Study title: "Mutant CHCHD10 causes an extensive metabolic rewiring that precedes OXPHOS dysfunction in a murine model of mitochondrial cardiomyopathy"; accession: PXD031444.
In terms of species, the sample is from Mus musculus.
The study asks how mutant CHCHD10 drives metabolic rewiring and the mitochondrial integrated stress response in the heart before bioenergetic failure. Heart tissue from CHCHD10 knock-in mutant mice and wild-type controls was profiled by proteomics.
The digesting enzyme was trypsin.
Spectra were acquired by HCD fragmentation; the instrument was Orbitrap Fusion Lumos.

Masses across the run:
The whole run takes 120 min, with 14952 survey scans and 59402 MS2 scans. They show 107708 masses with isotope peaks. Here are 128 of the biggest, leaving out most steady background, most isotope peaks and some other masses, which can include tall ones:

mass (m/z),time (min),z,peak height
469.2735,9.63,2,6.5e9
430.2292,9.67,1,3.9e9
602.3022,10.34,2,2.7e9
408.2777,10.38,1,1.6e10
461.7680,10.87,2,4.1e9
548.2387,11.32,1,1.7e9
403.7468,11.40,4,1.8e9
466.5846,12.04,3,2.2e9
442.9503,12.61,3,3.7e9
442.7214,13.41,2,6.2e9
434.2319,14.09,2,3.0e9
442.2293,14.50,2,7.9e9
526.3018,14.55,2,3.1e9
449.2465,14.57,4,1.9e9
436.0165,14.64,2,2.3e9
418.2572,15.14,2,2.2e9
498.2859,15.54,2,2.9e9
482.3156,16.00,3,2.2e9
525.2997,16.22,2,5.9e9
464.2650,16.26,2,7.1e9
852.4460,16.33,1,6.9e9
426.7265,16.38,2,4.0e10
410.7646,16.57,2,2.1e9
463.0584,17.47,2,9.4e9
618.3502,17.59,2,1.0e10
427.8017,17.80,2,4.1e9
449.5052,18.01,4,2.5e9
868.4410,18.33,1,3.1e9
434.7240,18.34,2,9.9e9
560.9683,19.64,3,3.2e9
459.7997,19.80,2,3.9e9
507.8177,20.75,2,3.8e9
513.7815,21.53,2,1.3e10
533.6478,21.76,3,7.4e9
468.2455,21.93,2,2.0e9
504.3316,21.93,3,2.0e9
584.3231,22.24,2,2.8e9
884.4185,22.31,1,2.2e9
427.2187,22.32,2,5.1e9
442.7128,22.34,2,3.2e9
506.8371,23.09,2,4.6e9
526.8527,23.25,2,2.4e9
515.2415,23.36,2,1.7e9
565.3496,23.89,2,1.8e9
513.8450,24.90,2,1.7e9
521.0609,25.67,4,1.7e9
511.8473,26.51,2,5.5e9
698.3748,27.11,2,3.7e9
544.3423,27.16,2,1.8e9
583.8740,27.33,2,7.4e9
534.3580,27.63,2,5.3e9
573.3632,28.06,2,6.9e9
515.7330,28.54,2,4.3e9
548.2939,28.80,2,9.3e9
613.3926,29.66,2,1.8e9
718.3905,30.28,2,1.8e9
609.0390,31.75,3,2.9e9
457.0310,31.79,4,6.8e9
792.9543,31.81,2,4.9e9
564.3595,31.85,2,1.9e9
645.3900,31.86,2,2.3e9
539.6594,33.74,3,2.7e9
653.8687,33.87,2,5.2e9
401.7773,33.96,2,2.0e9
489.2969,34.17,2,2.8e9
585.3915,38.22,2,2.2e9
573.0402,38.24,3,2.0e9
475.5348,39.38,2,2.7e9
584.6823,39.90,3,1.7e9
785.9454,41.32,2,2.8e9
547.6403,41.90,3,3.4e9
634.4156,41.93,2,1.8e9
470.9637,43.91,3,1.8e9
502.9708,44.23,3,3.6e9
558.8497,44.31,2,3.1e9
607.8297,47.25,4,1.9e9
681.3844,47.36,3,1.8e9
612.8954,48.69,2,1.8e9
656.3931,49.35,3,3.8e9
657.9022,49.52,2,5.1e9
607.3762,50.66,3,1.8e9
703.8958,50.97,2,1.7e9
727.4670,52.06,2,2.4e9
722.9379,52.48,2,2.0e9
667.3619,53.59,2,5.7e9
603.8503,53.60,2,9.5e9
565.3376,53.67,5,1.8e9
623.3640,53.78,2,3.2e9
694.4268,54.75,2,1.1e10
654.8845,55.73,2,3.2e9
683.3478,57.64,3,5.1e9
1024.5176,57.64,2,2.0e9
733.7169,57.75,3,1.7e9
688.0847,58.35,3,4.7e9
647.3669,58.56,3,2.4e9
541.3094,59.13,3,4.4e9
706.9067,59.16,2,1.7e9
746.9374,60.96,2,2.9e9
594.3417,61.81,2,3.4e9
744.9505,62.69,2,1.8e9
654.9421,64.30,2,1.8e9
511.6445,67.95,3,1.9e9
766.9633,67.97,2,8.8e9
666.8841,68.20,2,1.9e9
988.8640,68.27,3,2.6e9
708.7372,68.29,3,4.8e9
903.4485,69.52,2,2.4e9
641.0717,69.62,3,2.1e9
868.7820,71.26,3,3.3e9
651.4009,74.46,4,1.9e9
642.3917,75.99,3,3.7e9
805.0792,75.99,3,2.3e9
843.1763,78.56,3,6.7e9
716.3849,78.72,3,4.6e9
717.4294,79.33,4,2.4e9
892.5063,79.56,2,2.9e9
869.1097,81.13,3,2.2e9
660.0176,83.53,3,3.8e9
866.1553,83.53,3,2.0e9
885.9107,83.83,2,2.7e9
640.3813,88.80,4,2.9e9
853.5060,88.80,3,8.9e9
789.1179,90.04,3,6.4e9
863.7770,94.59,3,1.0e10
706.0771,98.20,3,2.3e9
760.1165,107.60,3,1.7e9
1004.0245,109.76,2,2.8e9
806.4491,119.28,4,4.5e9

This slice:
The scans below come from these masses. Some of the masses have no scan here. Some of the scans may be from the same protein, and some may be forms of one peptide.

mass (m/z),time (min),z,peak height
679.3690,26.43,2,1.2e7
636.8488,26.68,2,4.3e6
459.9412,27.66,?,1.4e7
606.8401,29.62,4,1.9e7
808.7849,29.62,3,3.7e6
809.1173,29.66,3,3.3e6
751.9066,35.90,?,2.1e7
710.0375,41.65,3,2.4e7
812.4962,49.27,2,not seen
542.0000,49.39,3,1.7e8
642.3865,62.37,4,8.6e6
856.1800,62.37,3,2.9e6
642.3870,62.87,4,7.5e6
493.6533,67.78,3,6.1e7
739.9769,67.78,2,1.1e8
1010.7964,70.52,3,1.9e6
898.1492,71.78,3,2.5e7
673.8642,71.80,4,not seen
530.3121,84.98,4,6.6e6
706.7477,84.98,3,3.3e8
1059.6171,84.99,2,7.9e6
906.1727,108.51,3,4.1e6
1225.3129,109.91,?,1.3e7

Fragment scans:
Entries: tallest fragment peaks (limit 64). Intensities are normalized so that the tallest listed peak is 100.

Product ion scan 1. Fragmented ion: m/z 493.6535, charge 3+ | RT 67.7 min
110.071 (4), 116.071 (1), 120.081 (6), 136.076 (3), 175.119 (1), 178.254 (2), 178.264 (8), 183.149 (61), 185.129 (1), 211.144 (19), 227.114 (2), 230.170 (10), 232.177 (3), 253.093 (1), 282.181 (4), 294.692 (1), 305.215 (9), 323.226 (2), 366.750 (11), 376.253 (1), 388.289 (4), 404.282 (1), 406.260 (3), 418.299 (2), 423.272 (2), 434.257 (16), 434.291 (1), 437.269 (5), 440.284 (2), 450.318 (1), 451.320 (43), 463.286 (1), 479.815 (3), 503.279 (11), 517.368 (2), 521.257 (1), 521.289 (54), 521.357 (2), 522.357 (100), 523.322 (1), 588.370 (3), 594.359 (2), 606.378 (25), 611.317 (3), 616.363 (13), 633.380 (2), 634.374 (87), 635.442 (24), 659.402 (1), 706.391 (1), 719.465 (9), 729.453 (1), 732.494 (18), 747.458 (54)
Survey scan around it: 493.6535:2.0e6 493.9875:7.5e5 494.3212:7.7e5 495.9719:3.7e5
Putative IDs: {"(tmtpro)-ESLLPIAK(tmtpro)": "99%"}
Source protein: UTP--glucose-1-phosphate uridylyltransferase (Ugp2, Q91ZJ5)
Interpreted peaks:
451.320  y1+
522.357  y2+
635.442  y3+
732.494  y4+
366.750  y4++
434.257  b1+
521.289  b2+
634.374  b3+
747.458  b4+
434.291  y1-NH3+
503.279  b2-H2O+
616.363  b3-H2O+
729.453  b4-H2O+
406.260  a1+
606.378  a3+
719.465  a4+
183.149  internal-LP-CO
185.129  internal-IA
211.144  internal-LP
282.181  internal-PIA
305.215  cleaved tag

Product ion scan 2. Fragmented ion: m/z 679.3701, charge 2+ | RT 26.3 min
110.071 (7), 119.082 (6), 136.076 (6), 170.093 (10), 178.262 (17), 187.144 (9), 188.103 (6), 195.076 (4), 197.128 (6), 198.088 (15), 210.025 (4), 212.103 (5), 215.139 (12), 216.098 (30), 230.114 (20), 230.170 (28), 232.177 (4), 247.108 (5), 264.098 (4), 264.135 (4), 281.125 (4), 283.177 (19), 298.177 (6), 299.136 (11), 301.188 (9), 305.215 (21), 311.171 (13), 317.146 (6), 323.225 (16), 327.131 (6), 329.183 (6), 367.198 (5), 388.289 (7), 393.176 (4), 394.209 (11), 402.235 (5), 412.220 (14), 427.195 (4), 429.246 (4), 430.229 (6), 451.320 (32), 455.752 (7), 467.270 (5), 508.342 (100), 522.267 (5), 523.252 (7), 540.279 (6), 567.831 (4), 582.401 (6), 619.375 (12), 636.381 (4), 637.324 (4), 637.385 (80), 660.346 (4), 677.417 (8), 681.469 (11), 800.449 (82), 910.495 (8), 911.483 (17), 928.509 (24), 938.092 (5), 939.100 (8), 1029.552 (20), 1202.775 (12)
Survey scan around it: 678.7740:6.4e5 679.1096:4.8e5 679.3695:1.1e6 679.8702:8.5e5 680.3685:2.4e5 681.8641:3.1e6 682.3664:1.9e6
Putative IDs: {"GGTLTQYEGK(tmtpro)": "99%"}
Source protein: UTP--glucose-1-phosphate uridylyltransferase (Ugp2, Q91ZJ5)
Interpreted peaks:
451.320  y1+
508.342  y2+
637.385  y3+
800.449  y4+
928.509  y5+
1029.552  y6+
216.098  b3+
329.183  b4+
430.229  b5+
619.375  y3-H2O+
910.495  y5-H2O+
911.483  y5-NH3+
455.752  y5-H2O++
198.088  b3-H2O+
311.171  b4-H2O+
412.220  b5-H2O+
540.279  b6-H2O+
188.103  a3+
301.188  a4+
402.235  a5+
187.144  internal-TL-CO
197.128  internal-TL-H2O
212.103  internal-TQ-H2O
215.139  internal-TL
230.114  internal-TQ
393.176  internal-TQY
136.076  immonium Y
305.215  cleaved tag

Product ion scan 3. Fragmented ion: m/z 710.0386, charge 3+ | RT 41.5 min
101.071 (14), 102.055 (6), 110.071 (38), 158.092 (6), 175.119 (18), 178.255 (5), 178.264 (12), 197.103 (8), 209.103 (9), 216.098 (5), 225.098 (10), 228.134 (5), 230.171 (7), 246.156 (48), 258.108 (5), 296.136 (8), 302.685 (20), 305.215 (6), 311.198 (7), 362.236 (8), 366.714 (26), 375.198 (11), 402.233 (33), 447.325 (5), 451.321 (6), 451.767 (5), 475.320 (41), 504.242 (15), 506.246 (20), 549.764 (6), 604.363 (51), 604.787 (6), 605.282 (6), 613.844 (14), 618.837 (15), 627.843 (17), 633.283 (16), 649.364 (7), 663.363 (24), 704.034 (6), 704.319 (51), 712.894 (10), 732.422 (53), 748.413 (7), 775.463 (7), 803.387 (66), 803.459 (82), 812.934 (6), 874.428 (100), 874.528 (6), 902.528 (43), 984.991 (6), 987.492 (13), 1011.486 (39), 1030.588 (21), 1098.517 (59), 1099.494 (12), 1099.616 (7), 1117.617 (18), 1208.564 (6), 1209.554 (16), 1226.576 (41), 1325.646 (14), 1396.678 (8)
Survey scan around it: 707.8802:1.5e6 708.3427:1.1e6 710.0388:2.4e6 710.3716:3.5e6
Putative IDs: {"(tmtpro)-GIEQAVQSHAVAEEEAR": "99%"}
Source protein: MICOS complex subunit Mic60 (Immt, Q8CAQ8)
Interpreted peaks:
175.119  y1+
246.156  y2+
375.198  y3+
504.242  y4+
633.283  y5+
704.319  y6+
803.387  y7+
874.428  y8+
1011.486  y9+
506.246  y9++
1098.517  y10+
549.764  y10++
1226.576  y11+
1325.646  y12+
1396.678  y13+
362.236  b1+
475.320  b2+
604.363  b3+
732.422  b4+
803.459  b5+
902.528  b6+
1030.588  b7+
1117.617  b8+
627.843  b9++
663.363  b10++
712.894  b11++
748.413  b12++
812.934  b13++
158.092  y1-NH3+
1208.564  y11-H2O+
1209.554  y11-NH3+
604.787  y11-H2O++
605.282  y11-NH3++
1099.616  b8-H2O+
618.837  b9-H2O++
447.325  a2+
775.463  a5+
874.528  a6+
704.034  precursor-H2O+++
197.103  internal-SH-CO
209.103  internal-HA
216.098  internal-QS
225.098  internal-SH
228.134  internal-VQ
258.108  internal-EQ
296.136  internal-SHA
101.071  immonium Q
102.055  immonium E
110.071  immonium H
305.215  cleaved tag

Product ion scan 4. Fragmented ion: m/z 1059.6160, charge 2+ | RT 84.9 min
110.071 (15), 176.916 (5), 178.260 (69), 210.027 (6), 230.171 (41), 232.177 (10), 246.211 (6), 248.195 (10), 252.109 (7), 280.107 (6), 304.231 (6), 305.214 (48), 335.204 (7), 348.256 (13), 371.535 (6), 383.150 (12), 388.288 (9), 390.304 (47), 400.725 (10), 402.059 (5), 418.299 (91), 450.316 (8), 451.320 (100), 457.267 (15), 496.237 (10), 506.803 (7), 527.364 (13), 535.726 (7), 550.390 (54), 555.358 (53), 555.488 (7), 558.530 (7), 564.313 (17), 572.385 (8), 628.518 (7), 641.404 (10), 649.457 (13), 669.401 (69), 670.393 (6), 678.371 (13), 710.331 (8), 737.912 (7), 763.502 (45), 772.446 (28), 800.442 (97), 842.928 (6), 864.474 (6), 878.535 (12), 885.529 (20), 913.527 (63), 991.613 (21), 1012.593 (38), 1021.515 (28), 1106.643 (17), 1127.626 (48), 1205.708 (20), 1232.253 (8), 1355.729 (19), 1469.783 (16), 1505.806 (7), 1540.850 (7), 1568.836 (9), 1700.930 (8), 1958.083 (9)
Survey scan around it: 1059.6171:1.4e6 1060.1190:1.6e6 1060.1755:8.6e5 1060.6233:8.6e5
Putative IDs: {"(tmtpro)-LHNMIVDLDNVVK(tmtpro)": "99%"}
Source protein: MICOS complex subunit Mic60 (Immt, Q8CAQ8)
Interpreted peaks:
451.320  y1+
550.390  y2+
649.457  y3+
763.502  y4+
878.535  y5+
991.613  y6+
1106.643  y7+
1205.708  y8+
1700.930  y12+
418.299  b1+
555.358  b2+
669.401  b3+
800.442  b4+
913.527  b5+
1012.593  b6+
506.803  b6++
1127.626  b7+
564.313  b7++
1355.729  b9+
678.371  b9++
1469.783  b10+
1568.836  b11+
390.304  a1+
527.364  a2+
641.404  a3+
772.446  a4+
885.529  a5+
1540.850  a11+
252.109  internal-HN
383.150  internal-HNM
496.237  internal-HNMI
110.071  immonium H
305.214  cleaved tag

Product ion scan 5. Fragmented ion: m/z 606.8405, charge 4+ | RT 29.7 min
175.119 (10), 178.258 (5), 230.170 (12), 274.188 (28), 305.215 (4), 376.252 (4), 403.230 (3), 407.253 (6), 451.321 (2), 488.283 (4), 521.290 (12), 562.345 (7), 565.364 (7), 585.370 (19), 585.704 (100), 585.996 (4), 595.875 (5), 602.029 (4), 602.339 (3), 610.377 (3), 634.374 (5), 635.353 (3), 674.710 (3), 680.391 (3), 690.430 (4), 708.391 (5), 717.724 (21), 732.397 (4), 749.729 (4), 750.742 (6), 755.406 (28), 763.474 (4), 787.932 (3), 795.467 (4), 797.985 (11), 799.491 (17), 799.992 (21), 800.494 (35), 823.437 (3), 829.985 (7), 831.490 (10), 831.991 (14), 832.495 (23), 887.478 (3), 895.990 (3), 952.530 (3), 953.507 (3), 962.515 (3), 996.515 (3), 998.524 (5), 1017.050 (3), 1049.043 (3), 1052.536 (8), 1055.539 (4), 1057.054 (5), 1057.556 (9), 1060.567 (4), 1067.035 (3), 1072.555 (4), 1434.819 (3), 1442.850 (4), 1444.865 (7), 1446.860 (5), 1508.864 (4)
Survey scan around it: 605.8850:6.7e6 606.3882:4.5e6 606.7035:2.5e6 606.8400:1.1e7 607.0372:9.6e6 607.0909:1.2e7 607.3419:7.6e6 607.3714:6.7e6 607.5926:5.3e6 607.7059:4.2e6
Putative IDs: {"(tmtpro)-SEIQAEQDRK(tmtpro)VEEVR": "99%"}
Source protein: MICOS complex subunit Mic60 (Immt, Q8CAQ8)
Interpreted peaks:
175.119  y1+
274.188  y2+
403.230  y3+
610.377  y7++
407.253  y7+++
488.283  y9+++
895.990  y12++
952.530  y13++
635.353  y13+++
1017.050  y14++
521.290  b2+
634.374  b3+
962.515  b6+
674.710  b12+++
717.724  b13+++
750.742  b14+++
787.932  y10-NH3++
887.478  y12-NH3++
1072.555  b7-H2O+
602.339  precursor-H2O++++
832.495  internal-QDRK(tmtpro)
305.215  cleaved tag

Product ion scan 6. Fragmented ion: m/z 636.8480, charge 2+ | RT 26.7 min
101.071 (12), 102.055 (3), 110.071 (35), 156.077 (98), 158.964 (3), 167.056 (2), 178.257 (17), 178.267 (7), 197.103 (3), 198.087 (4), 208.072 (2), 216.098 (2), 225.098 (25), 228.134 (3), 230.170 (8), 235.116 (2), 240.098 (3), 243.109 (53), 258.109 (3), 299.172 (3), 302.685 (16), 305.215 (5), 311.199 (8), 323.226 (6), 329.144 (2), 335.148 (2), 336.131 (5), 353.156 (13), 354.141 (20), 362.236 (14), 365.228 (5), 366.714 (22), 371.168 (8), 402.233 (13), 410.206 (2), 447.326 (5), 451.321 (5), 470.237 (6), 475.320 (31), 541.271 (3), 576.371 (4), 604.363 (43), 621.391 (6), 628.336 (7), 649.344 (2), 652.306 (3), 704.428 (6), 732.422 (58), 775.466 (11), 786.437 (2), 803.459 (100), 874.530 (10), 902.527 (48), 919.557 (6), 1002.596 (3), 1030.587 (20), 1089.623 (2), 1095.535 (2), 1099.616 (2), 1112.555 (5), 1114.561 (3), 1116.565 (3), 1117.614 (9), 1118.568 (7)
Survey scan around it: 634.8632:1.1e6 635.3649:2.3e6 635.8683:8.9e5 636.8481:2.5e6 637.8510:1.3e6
Against scan 3, this peptide measures about 855.41 Da lighter. Shared peaks include that scan's b1+, b2+, b3+, b4+, b5+, b6+, b7+ and b8+. Shifted by that mass: scan 3's y9+ to 156.077 (y1+ here), y10+ to 243.109 (y2+ here), y11+ to 371.168 (y3+ here), y12+ to 470.237 (y4+ here), y13+ to 541.271 (y5+ here).
Putative IDs: {"(tmtpro)-GIEQAVQSH": "99%"}
Source protein: MICOS complex subunit Mic60 (Immt, Q8CAQ8)
Interpreted peaks:
156.077  y1+
243.109  y2+
371.168  y3+
470.237  y4+
541.271  y5+
362.236  b1+
475.320  b2+
604.363  b3+
732.422  b4+
803.459  b5+
902.527  b6+
1030.587  b7+
1117.614  b8+
225.098  y2-H2O+
353.156  y3-H2O+
354.141  y3-NH3+
652.306  y6-NH3+
786.437  b5-NH3+
1099.616  b8-H2O+
447.326  a2+
576.371  a3+
704.428  a4+
775.466  a5+
874.530  a6+
1002.596  a7+
1089.623  a8+
628.336  precursor-NH3++
198.087  internal-QS-H2O
216.098  internal-QS
228.134  internal-VQ
240.098  internal-EQ-H2O
258.109  internal-EQ
299.172  internal-QAV
329.144  internal-EQA
101.071  immonium Q
102.055  immonium E
110.071  immonium H
305.215  cleaved tag

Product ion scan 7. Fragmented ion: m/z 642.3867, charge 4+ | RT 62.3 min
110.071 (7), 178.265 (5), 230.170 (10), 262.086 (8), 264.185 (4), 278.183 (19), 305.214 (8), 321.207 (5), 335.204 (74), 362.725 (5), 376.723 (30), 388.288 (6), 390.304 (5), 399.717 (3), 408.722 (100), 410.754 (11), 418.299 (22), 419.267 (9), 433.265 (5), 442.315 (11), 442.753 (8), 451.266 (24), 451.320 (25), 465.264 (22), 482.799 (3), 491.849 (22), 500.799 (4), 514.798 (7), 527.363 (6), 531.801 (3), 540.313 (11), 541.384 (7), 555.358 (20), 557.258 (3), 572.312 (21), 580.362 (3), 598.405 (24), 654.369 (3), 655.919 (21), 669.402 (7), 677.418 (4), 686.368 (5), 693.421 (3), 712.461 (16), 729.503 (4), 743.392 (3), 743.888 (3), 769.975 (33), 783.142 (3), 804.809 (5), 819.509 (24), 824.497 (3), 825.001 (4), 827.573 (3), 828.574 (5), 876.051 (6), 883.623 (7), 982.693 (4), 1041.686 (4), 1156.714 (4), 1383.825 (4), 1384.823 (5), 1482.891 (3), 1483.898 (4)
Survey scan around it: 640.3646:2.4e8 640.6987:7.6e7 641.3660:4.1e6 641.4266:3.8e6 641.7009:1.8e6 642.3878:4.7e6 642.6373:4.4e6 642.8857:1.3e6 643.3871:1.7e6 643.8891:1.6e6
Against scan 4, the neutral mass is about 448.30 Da heavier. Shared peaks include scan 4's b1+, b2+, b3+ and y1+.
Putative IDs: {"(tmtpro)-LHNM(ox)IVDLDNVVK(tmtpro)K(tmtpro)": "99%"}
Source protein: MICOS complex subunit Mic60 (Immt, Q8CAQ8)
Interpreted peaks:
451.320  y1+
883.623  y2+
442.315  y2++
982.693  y3+
491.849  y3++
541.384  y4++
598.405  y5++
655.919  y6++
712.461  y7++
769.975  y8++
819.509  y9++
876.051  y10++
418.299  b1+
555.358  b2+
278.183  b2++
669.402  b3+
335.204  b3++
408.722  b4++
465.264  b5++
514.798  b6++
572.312  b7++
686.368  b9++
743.392  b10++
399.717  b4-H2O++
390.304  a1+
527.363  a2+
262.086  internal-NM(ox)
110.071  immonium H
305.214  cleaved tag
743.888  b10++ iso1

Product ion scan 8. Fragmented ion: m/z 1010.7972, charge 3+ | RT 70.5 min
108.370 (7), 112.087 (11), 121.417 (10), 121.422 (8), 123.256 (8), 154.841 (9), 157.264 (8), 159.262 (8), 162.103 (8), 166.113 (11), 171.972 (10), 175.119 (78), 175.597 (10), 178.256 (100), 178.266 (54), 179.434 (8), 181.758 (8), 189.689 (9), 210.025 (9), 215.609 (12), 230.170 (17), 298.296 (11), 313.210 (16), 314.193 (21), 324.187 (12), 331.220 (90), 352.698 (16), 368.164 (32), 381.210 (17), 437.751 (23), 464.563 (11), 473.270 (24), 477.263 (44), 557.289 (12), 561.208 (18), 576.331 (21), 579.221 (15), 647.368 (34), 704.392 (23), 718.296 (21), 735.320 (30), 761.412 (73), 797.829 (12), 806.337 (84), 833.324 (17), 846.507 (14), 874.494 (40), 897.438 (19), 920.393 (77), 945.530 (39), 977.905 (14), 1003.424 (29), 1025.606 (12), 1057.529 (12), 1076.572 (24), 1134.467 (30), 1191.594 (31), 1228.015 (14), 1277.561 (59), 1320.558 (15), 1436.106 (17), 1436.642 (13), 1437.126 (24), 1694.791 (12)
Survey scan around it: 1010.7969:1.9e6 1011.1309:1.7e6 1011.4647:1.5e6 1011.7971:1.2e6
Putative IDs: {"(tmtpro)-GDVAGGLAMDIDNC(cam)SVMAVDC(cam)EDRR": "99%"}
Source protein: DCC-interacting protein 13-alpha (Appl1, Q8K3H0)
Interpreted peaks:
175.119  y1+
331.220  y2+
166.113  y2++
735.320  y5+
368.164  y5++
806.337  y13++
920.393  y15++
977.905  y16++
1277.561  y23++
477.263  b2+
576.331  b3+
647.368  b4+
704.392  b5+
761.412  b6+
874.494  b7+
945.530  b8+
1076.572  b9+
1191.594  b10+
313.210  y2-H2O+
314.193  y2-NH3+
718.296  y5-NH3+
833.324  y6-NH3+
1003.424  y8-NH3+
1134.467  y9-NH3+
1320.558  y11-NH3+
797.829  y13-NH3++
561.208  internal-C(cam)EDR
112.087  immonium R-NH3

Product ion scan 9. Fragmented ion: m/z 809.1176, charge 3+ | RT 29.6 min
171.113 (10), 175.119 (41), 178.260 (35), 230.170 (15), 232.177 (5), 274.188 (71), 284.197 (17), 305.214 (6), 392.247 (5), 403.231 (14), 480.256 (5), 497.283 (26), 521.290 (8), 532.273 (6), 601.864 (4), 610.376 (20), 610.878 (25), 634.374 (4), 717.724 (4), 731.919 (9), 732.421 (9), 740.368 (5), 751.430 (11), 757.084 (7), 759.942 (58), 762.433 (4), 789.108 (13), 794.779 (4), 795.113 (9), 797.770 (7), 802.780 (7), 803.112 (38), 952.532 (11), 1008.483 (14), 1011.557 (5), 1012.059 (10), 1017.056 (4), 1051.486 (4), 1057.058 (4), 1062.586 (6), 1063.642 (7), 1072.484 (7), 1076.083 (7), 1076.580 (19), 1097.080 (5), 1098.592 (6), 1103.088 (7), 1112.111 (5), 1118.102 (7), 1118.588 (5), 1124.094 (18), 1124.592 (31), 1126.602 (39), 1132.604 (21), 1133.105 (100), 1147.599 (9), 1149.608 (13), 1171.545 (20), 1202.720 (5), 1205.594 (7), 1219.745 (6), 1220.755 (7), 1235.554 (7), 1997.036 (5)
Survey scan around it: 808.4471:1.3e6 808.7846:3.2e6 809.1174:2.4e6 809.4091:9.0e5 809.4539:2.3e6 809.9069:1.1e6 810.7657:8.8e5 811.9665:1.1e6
Putative IDs: {"(tmtpro)-SEIQAEQDRK(tmtpro)VEEVR as its M+1 isotope": "99%"}
Source protein: MICOS complex subunit Mic60 (Immt, Q8CAQ8)
Interpreted peaks:
175.119  y1+
274.188  y2+
403.231  y3+
532.273  y4+
1063.642  y6+
1219.745  y7+
610.376  y7++
731.919  y9++
952.532  y13++
1017.056  y14++
392.247  b1+
521.290  b2+
634.374  b3+
762.433  b4+
1205.594  b8+
1011.557  b12++
1076.083  b13++
1202.720  y7-NH3+
601.864  y7-NH3++
802.780  precursor-H2O+++
803.112  precursor-NH3+++
305.214  cleaved tag
610.878  y7++ iso1
732.421  y9++ iso1
1012.059  b12++ iso1
1076.580  b13++ iso1
1220.755  y7+ iso1

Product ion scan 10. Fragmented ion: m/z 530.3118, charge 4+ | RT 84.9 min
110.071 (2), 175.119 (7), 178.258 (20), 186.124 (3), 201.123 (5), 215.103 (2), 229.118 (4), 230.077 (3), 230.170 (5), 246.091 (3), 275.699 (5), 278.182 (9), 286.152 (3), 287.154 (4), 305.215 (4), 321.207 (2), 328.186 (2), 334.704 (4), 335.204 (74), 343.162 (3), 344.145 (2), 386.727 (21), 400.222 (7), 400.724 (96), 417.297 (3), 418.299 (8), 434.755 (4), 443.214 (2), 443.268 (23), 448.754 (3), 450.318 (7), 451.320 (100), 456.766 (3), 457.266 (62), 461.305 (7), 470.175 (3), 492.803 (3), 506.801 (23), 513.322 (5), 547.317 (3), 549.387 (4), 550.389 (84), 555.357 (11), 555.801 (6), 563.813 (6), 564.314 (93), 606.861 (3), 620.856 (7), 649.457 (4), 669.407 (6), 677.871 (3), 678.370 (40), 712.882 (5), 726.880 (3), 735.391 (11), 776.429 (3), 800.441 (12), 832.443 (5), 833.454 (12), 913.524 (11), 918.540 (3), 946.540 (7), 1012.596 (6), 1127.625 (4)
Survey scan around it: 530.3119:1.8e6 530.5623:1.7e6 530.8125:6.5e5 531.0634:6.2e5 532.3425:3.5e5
Same neutral mass as scan 4, in a different charge state and at about the same time. The peaks in common include that scan's b6+, b6++, b7+, b7++, b9++, y1+, y2+ and y3+.
Putative IDs: {"(tmtpro)-LHNMIVDLDNVVK(tmtpro)": "99%"}
Source protein: MICOS complex subunit Mic60 (Immt, Q8CAQ8)
Interpreted peaks:
451.320  y1+
550.389  y2+
275.699  y2++
649.457  y3+
418.299  b1+
555.357  b2+
278.182  b2++
669.407  b3+
335.204  b3++
800.441  b4+
400.724  b4++
913.524  b5+
457.266  b5++
1012.596  b6+
506.801  b6++
1127.625  b7+
564.314  b7++
620.856  b8++
678.370  b9++
735.391  b10++
448.754  b5-NH3++
555.801  b7-NH3++
726.880  b10-NH3++
201.123  internal-DL-CO
215.103  internal-VD
229.118  internal-DL
230.077  internal-DN
246.091  internal-NM
328.186  internal-IVD
343.162  internal-LDN
344.145  internal-DLD
443.214  internal-VDLD
110.071  immonium H
305.215  cleaved tag

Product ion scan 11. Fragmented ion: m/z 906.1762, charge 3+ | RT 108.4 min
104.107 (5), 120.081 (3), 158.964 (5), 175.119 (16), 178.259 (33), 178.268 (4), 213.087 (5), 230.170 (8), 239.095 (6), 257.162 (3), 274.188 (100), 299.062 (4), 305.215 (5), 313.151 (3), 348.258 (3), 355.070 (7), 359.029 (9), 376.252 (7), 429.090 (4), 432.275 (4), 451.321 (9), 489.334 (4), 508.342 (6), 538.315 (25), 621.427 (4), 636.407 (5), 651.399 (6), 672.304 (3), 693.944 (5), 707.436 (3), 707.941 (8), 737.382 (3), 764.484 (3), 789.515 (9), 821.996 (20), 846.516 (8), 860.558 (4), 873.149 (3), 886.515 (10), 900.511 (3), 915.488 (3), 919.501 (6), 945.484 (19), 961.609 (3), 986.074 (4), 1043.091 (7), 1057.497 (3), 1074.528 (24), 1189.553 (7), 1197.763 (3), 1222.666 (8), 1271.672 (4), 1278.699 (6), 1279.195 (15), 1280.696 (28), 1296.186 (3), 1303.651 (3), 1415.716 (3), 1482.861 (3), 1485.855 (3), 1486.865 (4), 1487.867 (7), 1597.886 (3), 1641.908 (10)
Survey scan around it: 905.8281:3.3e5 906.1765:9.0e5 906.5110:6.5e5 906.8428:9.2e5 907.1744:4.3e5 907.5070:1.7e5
Putative IDs: {"(tmtpro)-ALFARPDLLLLDEPTNMLDVR": "99%"}
Source protein: ATP-binding cassette sub-family F member 3 (Abcf3, Q8K268)
Interpreted peaks:
175.119  y1+
274.188  y2+
945.484  y8+
1074.528  y9+
1189.553  y10+
1415.716  y12+
376.252  b1+
489.334  b2+
636.407  b3+
707.436  b4+
432.275  b5++
538.315  b7++
651.399  b9++
707.941  b10++
764.484  b11++
821.996  b12++
886.515  b13++
257.162  y2-NH3+
1057.497  y9-NH3+
846.516  b5-NH3+
348.258  a1+
213.087  internal-PD
313.151  internal-PTN
672.304  internal-PTNMLD
120.081  immonium F
305.215  cleaved tag

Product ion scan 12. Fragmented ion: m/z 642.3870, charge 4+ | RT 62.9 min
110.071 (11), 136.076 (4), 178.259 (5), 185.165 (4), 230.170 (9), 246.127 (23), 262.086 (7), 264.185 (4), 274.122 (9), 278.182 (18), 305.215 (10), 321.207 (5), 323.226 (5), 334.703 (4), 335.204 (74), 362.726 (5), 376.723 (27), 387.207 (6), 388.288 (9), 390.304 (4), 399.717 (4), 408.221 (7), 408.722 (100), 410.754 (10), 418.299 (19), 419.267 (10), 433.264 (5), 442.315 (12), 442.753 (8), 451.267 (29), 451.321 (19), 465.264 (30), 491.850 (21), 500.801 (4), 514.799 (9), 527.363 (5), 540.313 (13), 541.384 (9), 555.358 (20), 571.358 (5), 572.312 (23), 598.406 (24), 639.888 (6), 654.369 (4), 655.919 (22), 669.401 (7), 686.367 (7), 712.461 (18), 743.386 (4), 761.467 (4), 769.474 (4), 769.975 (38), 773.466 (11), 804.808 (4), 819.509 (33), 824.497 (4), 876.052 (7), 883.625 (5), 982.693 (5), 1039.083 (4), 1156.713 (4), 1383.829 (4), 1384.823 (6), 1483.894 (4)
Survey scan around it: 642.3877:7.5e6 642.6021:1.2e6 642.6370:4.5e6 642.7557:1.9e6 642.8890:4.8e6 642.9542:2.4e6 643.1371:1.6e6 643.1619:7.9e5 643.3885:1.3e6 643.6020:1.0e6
The same precursor as scan 7. Shared peaks include scan 7's y3++, y4++, y5++, y6++, y7++, y8++, y9++ and y10++.
Putative IDs: {"(tmtpro)-LHNM(ox)IVDLDNVVK(tmtpro)K(tmtpro)": "99%"}
Source protein: MICOS complex subunit Mic60 (Immt, Q8CAQ8)
Interpreted peaks:
451.321  y1+
883.625  y2+
442.315  y2++
982.693  y3+
491.850  y3++
541.384  y4++
598.406  y5++
655.919  y6++
712.461  y7++
769.975  y8++
819.509  y9++
876.052  y10++
418.299  b1+
555.358  b2+
278.182  b2++
669.401  b3+
335.204  b3++
408.722  b4++
465.264  b5++
514.799  b6++
572.312  b7++
686.367  b9++
743.386  b10++
761.467  y8-NH3++
399.717  b4-H2O++
390.304  a1+
527.363  a2+
262.086  internal-NM(ox)
110.071  immonium H
305.215  cleaved tag

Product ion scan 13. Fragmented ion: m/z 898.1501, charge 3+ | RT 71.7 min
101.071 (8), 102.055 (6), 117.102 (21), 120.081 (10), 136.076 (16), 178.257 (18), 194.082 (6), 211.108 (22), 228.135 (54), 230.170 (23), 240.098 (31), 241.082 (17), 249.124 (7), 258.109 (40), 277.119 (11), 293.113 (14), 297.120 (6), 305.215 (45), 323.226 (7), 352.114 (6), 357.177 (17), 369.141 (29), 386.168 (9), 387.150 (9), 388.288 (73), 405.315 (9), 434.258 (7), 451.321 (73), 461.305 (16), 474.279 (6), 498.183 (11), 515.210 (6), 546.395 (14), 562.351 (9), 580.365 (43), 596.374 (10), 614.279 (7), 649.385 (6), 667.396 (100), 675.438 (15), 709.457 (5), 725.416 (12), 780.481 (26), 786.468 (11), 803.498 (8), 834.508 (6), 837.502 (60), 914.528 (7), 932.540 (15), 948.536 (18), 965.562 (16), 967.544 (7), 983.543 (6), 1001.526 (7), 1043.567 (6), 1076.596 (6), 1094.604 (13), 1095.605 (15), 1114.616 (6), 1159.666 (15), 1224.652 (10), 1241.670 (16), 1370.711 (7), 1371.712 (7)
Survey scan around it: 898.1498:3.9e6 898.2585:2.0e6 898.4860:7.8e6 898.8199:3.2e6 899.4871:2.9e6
Putative IDs: {"VQEQELK(tmtpro)YEFEQGLSEK(tmtpro)": "99%"}
Source protein: MICOS complex subunit Mic60 (Immt, Q8CAQ8)
Interpreted peaks:
451.321  y1+
580.365  y2+
667.396  y3+
780.481  y4+
837.502  y5+
965.562  y6+
1094.604  y7+
1241.670  y8+
1370.711  y9+
983.543  y11++
228.135  b2+
357.177  b3+
614.279  b5+
1159.666  b7+
562.351  y2-H2O+
649.385  y3-H2O+
948.536  y6-NH3+
474.279  y6-H2O++
1076.596  y7-H2O+
1224.652  y8-NH3+
1095.605  y13-H2O++
211.108  b2-NH3+
240.098  internal-QE-H2O
249.124  internal-EF-CO
258.109  internal-QE
277.119  internal-EF
293.113  internal-YE
369.141  internal-EQE-H2O
386.168  internal-QEQ
387.150  internal-EQE
515.210  internal-QEQE
546.395  internal-LK(tmtpro)
596.374  internal-K(tmtpro)Y
675.438  internal-ELK(tmtpro)
709.457  internal-LK(tmtpro)Y
725.416  internal-K(tmtpro)YE
803.498  internal-QELK(tmtpro)
101.071  immonium Q
102.055  immonium E
120.081  immonium F
136.076  immonium Y
305.215  cleaved tag
1371.712  y9+ iso1

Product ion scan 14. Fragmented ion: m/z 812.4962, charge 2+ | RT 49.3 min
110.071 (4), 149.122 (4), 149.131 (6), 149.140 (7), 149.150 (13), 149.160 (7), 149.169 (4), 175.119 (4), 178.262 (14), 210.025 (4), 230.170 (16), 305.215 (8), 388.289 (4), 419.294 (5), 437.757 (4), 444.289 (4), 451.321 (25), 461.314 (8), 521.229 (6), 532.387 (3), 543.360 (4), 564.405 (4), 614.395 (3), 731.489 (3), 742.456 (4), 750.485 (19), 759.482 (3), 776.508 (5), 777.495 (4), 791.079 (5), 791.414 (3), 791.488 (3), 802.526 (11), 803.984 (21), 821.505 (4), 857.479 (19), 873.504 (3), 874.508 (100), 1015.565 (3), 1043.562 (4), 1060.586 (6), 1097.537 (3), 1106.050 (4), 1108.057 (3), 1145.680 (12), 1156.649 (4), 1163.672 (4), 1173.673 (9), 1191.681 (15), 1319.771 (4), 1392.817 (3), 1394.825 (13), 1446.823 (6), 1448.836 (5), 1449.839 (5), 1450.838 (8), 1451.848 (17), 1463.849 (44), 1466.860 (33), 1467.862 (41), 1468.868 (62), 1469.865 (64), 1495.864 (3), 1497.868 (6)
Putative IDs: {"(tmtpro)-RVAQDWLK(tmtpro)": "99%"}
Source protein: MICOS complex subunit Mic60 (Immt, Q8CAQ8)
Interpreted peaks:
451.321  y1+
564.405  y2+
750.485  y3+
1163.672  y7+
461.314  b1+
759.482  b4+
874.508  b5+
437.757  b5++
1060.586  b6+
1173.673  b7+
543.360  b2-NH3+
614.395  b3-NH3+
742.456  b4-NH3+
857.479  b5-NH3+
1043.562  b6-NH3+
1156.649  b7-NH3+
532.387  a2+
731.489  a4+
1145.680  a7+
803.984  precursor-NH3++
305.215  cleaved tag

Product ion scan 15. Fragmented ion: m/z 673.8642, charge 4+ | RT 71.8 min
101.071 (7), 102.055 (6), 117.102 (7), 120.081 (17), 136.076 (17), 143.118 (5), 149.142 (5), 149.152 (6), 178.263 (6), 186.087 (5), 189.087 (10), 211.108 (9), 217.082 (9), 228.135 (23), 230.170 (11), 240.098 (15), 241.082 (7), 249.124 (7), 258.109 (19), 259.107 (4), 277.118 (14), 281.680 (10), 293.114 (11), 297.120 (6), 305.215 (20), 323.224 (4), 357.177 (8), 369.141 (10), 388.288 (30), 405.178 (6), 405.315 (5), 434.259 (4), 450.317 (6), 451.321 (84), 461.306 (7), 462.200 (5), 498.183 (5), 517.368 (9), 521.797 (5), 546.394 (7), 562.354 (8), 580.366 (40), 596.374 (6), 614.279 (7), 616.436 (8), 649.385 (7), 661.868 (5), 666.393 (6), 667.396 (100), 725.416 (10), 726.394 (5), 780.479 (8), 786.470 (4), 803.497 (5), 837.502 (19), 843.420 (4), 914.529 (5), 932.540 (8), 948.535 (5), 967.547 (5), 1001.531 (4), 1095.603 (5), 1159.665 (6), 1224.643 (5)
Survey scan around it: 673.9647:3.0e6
Same neutral mass as scan 13, in a different charge state and at about the same time. Recurring here: that scan's b3+, b5+, b7+, y1+, y2+, y3+, y4+ and y5+.
Putative IDs: {"VQEQELK(tmtpro)YEFEQGLSEK(tmtpro)": "99%"}
Source protein: MICOS complex subunit Mic60 (Immt, Q8CAQ8)
Interpreted peaks:
451.321  y1+
580.366  y2+
667.396  y3+
780.479  y4+
837.502  y5+
228.135  b2+
357.177  b3+
614.279  b5+
1159.665  b7+
661.868  b8++
726.394  b9++
562.354  y2-H2O+
281.680  y2-H2O++
649.385  y3-H2O+
948.535  y6-NH3+
1224.643  y8-NH3+
1095.603  y13-H2O++
211.108  b2-NH3+
186.087  internal-QG
189.087  internal-SE-CO
217.082  internal-SE
240.098  internal-QE-H2O
249.124  internal-EF-CO
258.109  internal-QE
259.107  internal-EF-H2O
277.118  internal-EF
293.114  internal-YE
405.178  internal-FEQ
462.200  internal-FEQG
546.394  internal-LK(tmtpro)
596.374  internal-K(tmtpro)Y
725.416  internal-K(tmtpro)YE
803.497  internal-QELK(tmtpro)
101.071  immonium Q
102.055  immonium E
120.081  immonium F
136.076  immonium Y
305.215  cleaved tag

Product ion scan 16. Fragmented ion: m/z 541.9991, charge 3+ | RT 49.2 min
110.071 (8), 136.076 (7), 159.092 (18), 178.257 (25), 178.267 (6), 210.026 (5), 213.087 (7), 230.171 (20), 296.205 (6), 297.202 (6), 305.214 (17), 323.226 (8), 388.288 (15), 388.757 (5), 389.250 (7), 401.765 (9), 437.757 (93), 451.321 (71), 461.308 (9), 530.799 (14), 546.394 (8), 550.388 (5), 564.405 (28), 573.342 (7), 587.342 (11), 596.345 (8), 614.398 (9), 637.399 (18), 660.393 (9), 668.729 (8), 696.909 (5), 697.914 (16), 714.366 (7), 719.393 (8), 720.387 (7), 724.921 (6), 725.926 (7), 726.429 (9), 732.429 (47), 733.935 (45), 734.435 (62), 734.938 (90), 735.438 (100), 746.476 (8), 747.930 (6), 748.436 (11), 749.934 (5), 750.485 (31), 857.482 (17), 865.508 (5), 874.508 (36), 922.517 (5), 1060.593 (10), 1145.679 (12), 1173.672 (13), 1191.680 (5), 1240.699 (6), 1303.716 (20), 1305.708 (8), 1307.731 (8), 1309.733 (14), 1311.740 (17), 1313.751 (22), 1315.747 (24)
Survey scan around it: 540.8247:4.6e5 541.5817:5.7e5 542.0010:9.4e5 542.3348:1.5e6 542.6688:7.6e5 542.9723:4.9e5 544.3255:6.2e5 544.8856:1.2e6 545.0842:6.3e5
Same neutral mass as scan 14, at another charge and at about the same time. The peaks in common include that scan's b5+, b5++, b6+, b7+, y1+, y2+ and y3+.
Putative IDs: {"(tmtpro)-RVAQDWLK(tmtpro)": "99%"}
Source protein: MICOS complex subunit Mic60 (Immt, Q8CAQ8)
Interpreted peaks:
451.321  y1+
564.405  y2+
750.485  y3+
865.508  y4+
874.508  b5+
437.757  b5++
1060.593  b6+
530.799  b6++
1173.672  b7+
587.342  b7++
546.394  y2-H2O+
573.342  y7-H2O++
614.398  b3-NH3+
857.482  b5-NH3+
1145.679  a7+
159.092  immonium W
305.214  cleaved tag

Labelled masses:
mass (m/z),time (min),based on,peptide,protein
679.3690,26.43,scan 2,GGTLTQYEGK(tmtpro),Ugp2
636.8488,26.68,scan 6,(tmtpro)-GIEQAVQSH,Immt
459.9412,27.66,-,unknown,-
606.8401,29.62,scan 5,(tmtpro)-SEIQAEQDRK(tmtpro)VEEVR,Immt
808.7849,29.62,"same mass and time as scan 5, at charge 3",(tmtpro)-SEIQAEQDRK(tmtpro)VEEVR,Immt
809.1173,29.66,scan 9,(tmtpro)-SEIQAEQDRK(tmtpro)VEEVR as its M+1 isotope,Immt
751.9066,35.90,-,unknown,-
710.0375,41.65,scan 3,(tmtpro)-GIEQAVQSHAVAEEEAR,Immt
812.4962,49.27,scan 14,(tmtpro)-RVAQDWLK(tmtpro),Immt
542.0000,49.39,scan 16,(tmtpro)-RVAQDWLK(tmtpro),Immt
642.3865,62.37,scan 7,(tmtpro)-LHNM(ox)IVDLDNVVK(tmtpro)K(tmtpro),Immt
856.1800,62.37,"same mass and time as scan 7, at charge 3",(tmtpro)-LHNM(ox)IVDLDNVVK(tmtpro)K(tmtpro),Immt
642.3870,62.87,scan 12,(tmtpro)-LHNM(ox)IVDLDNVVK(tmtpro)K(tmtpro),Immt
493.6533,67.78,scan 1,(tmtpro)-ESLLPIAK(tmtpro),Ugp2
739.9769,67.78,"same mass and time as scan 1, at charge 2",(tmtpro)-ESLLPIAK(tmtpro),Ugp2
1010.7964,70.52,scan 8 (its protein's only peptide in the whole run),(tmtpro)-GDVAGGLAMDIDNC(cam)SVMAVDC(cam)EDRR,Appl1 (rests on one peptide)
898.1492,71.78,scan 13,VQEQELK(tmtpro)YEFEQGLSEK(tmtpro),Immt
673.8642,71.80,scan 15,VQEQELK(tmtpro)YEFEQGLSEK(tmtpro),Immt
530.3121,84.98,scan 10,(tmtpro)-LHNMIVDLDNVVK(tmtpro),Immt
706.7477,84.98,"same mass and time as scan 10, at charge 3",(tmtpro)-LHNMIVDLDNVVK(tmtpro),Immt
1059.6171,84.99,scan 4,(tmtpro)-LHNMIVDLDNVVK(tmtpro),Immt
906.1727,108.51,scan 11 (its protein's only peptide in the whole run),(tmtpro)-ALFARPDLLLLDEPTNMLDVR,Abcf3 (rests on one peptide)
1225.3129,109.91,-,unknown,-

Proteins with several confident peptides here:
- Scans 1 and 2: 2 peptides of UTP--glucose-1-phosphate uridylyltransferase (Ugp2, Q91ZJ5). These scans cover residues 199-206 and 292-301 of its 508 residues.
- Scans 3, 4, 5, 6, 7, 9, 10, 12, 13, 14, 15 and 16: 7 peptides of MICOS complex subunit Mic60 (Immt, Q8CAQ8). These scans cover residues 330-343, 457-471, 499-515, 547-563 and 718-725 of its 757 residues.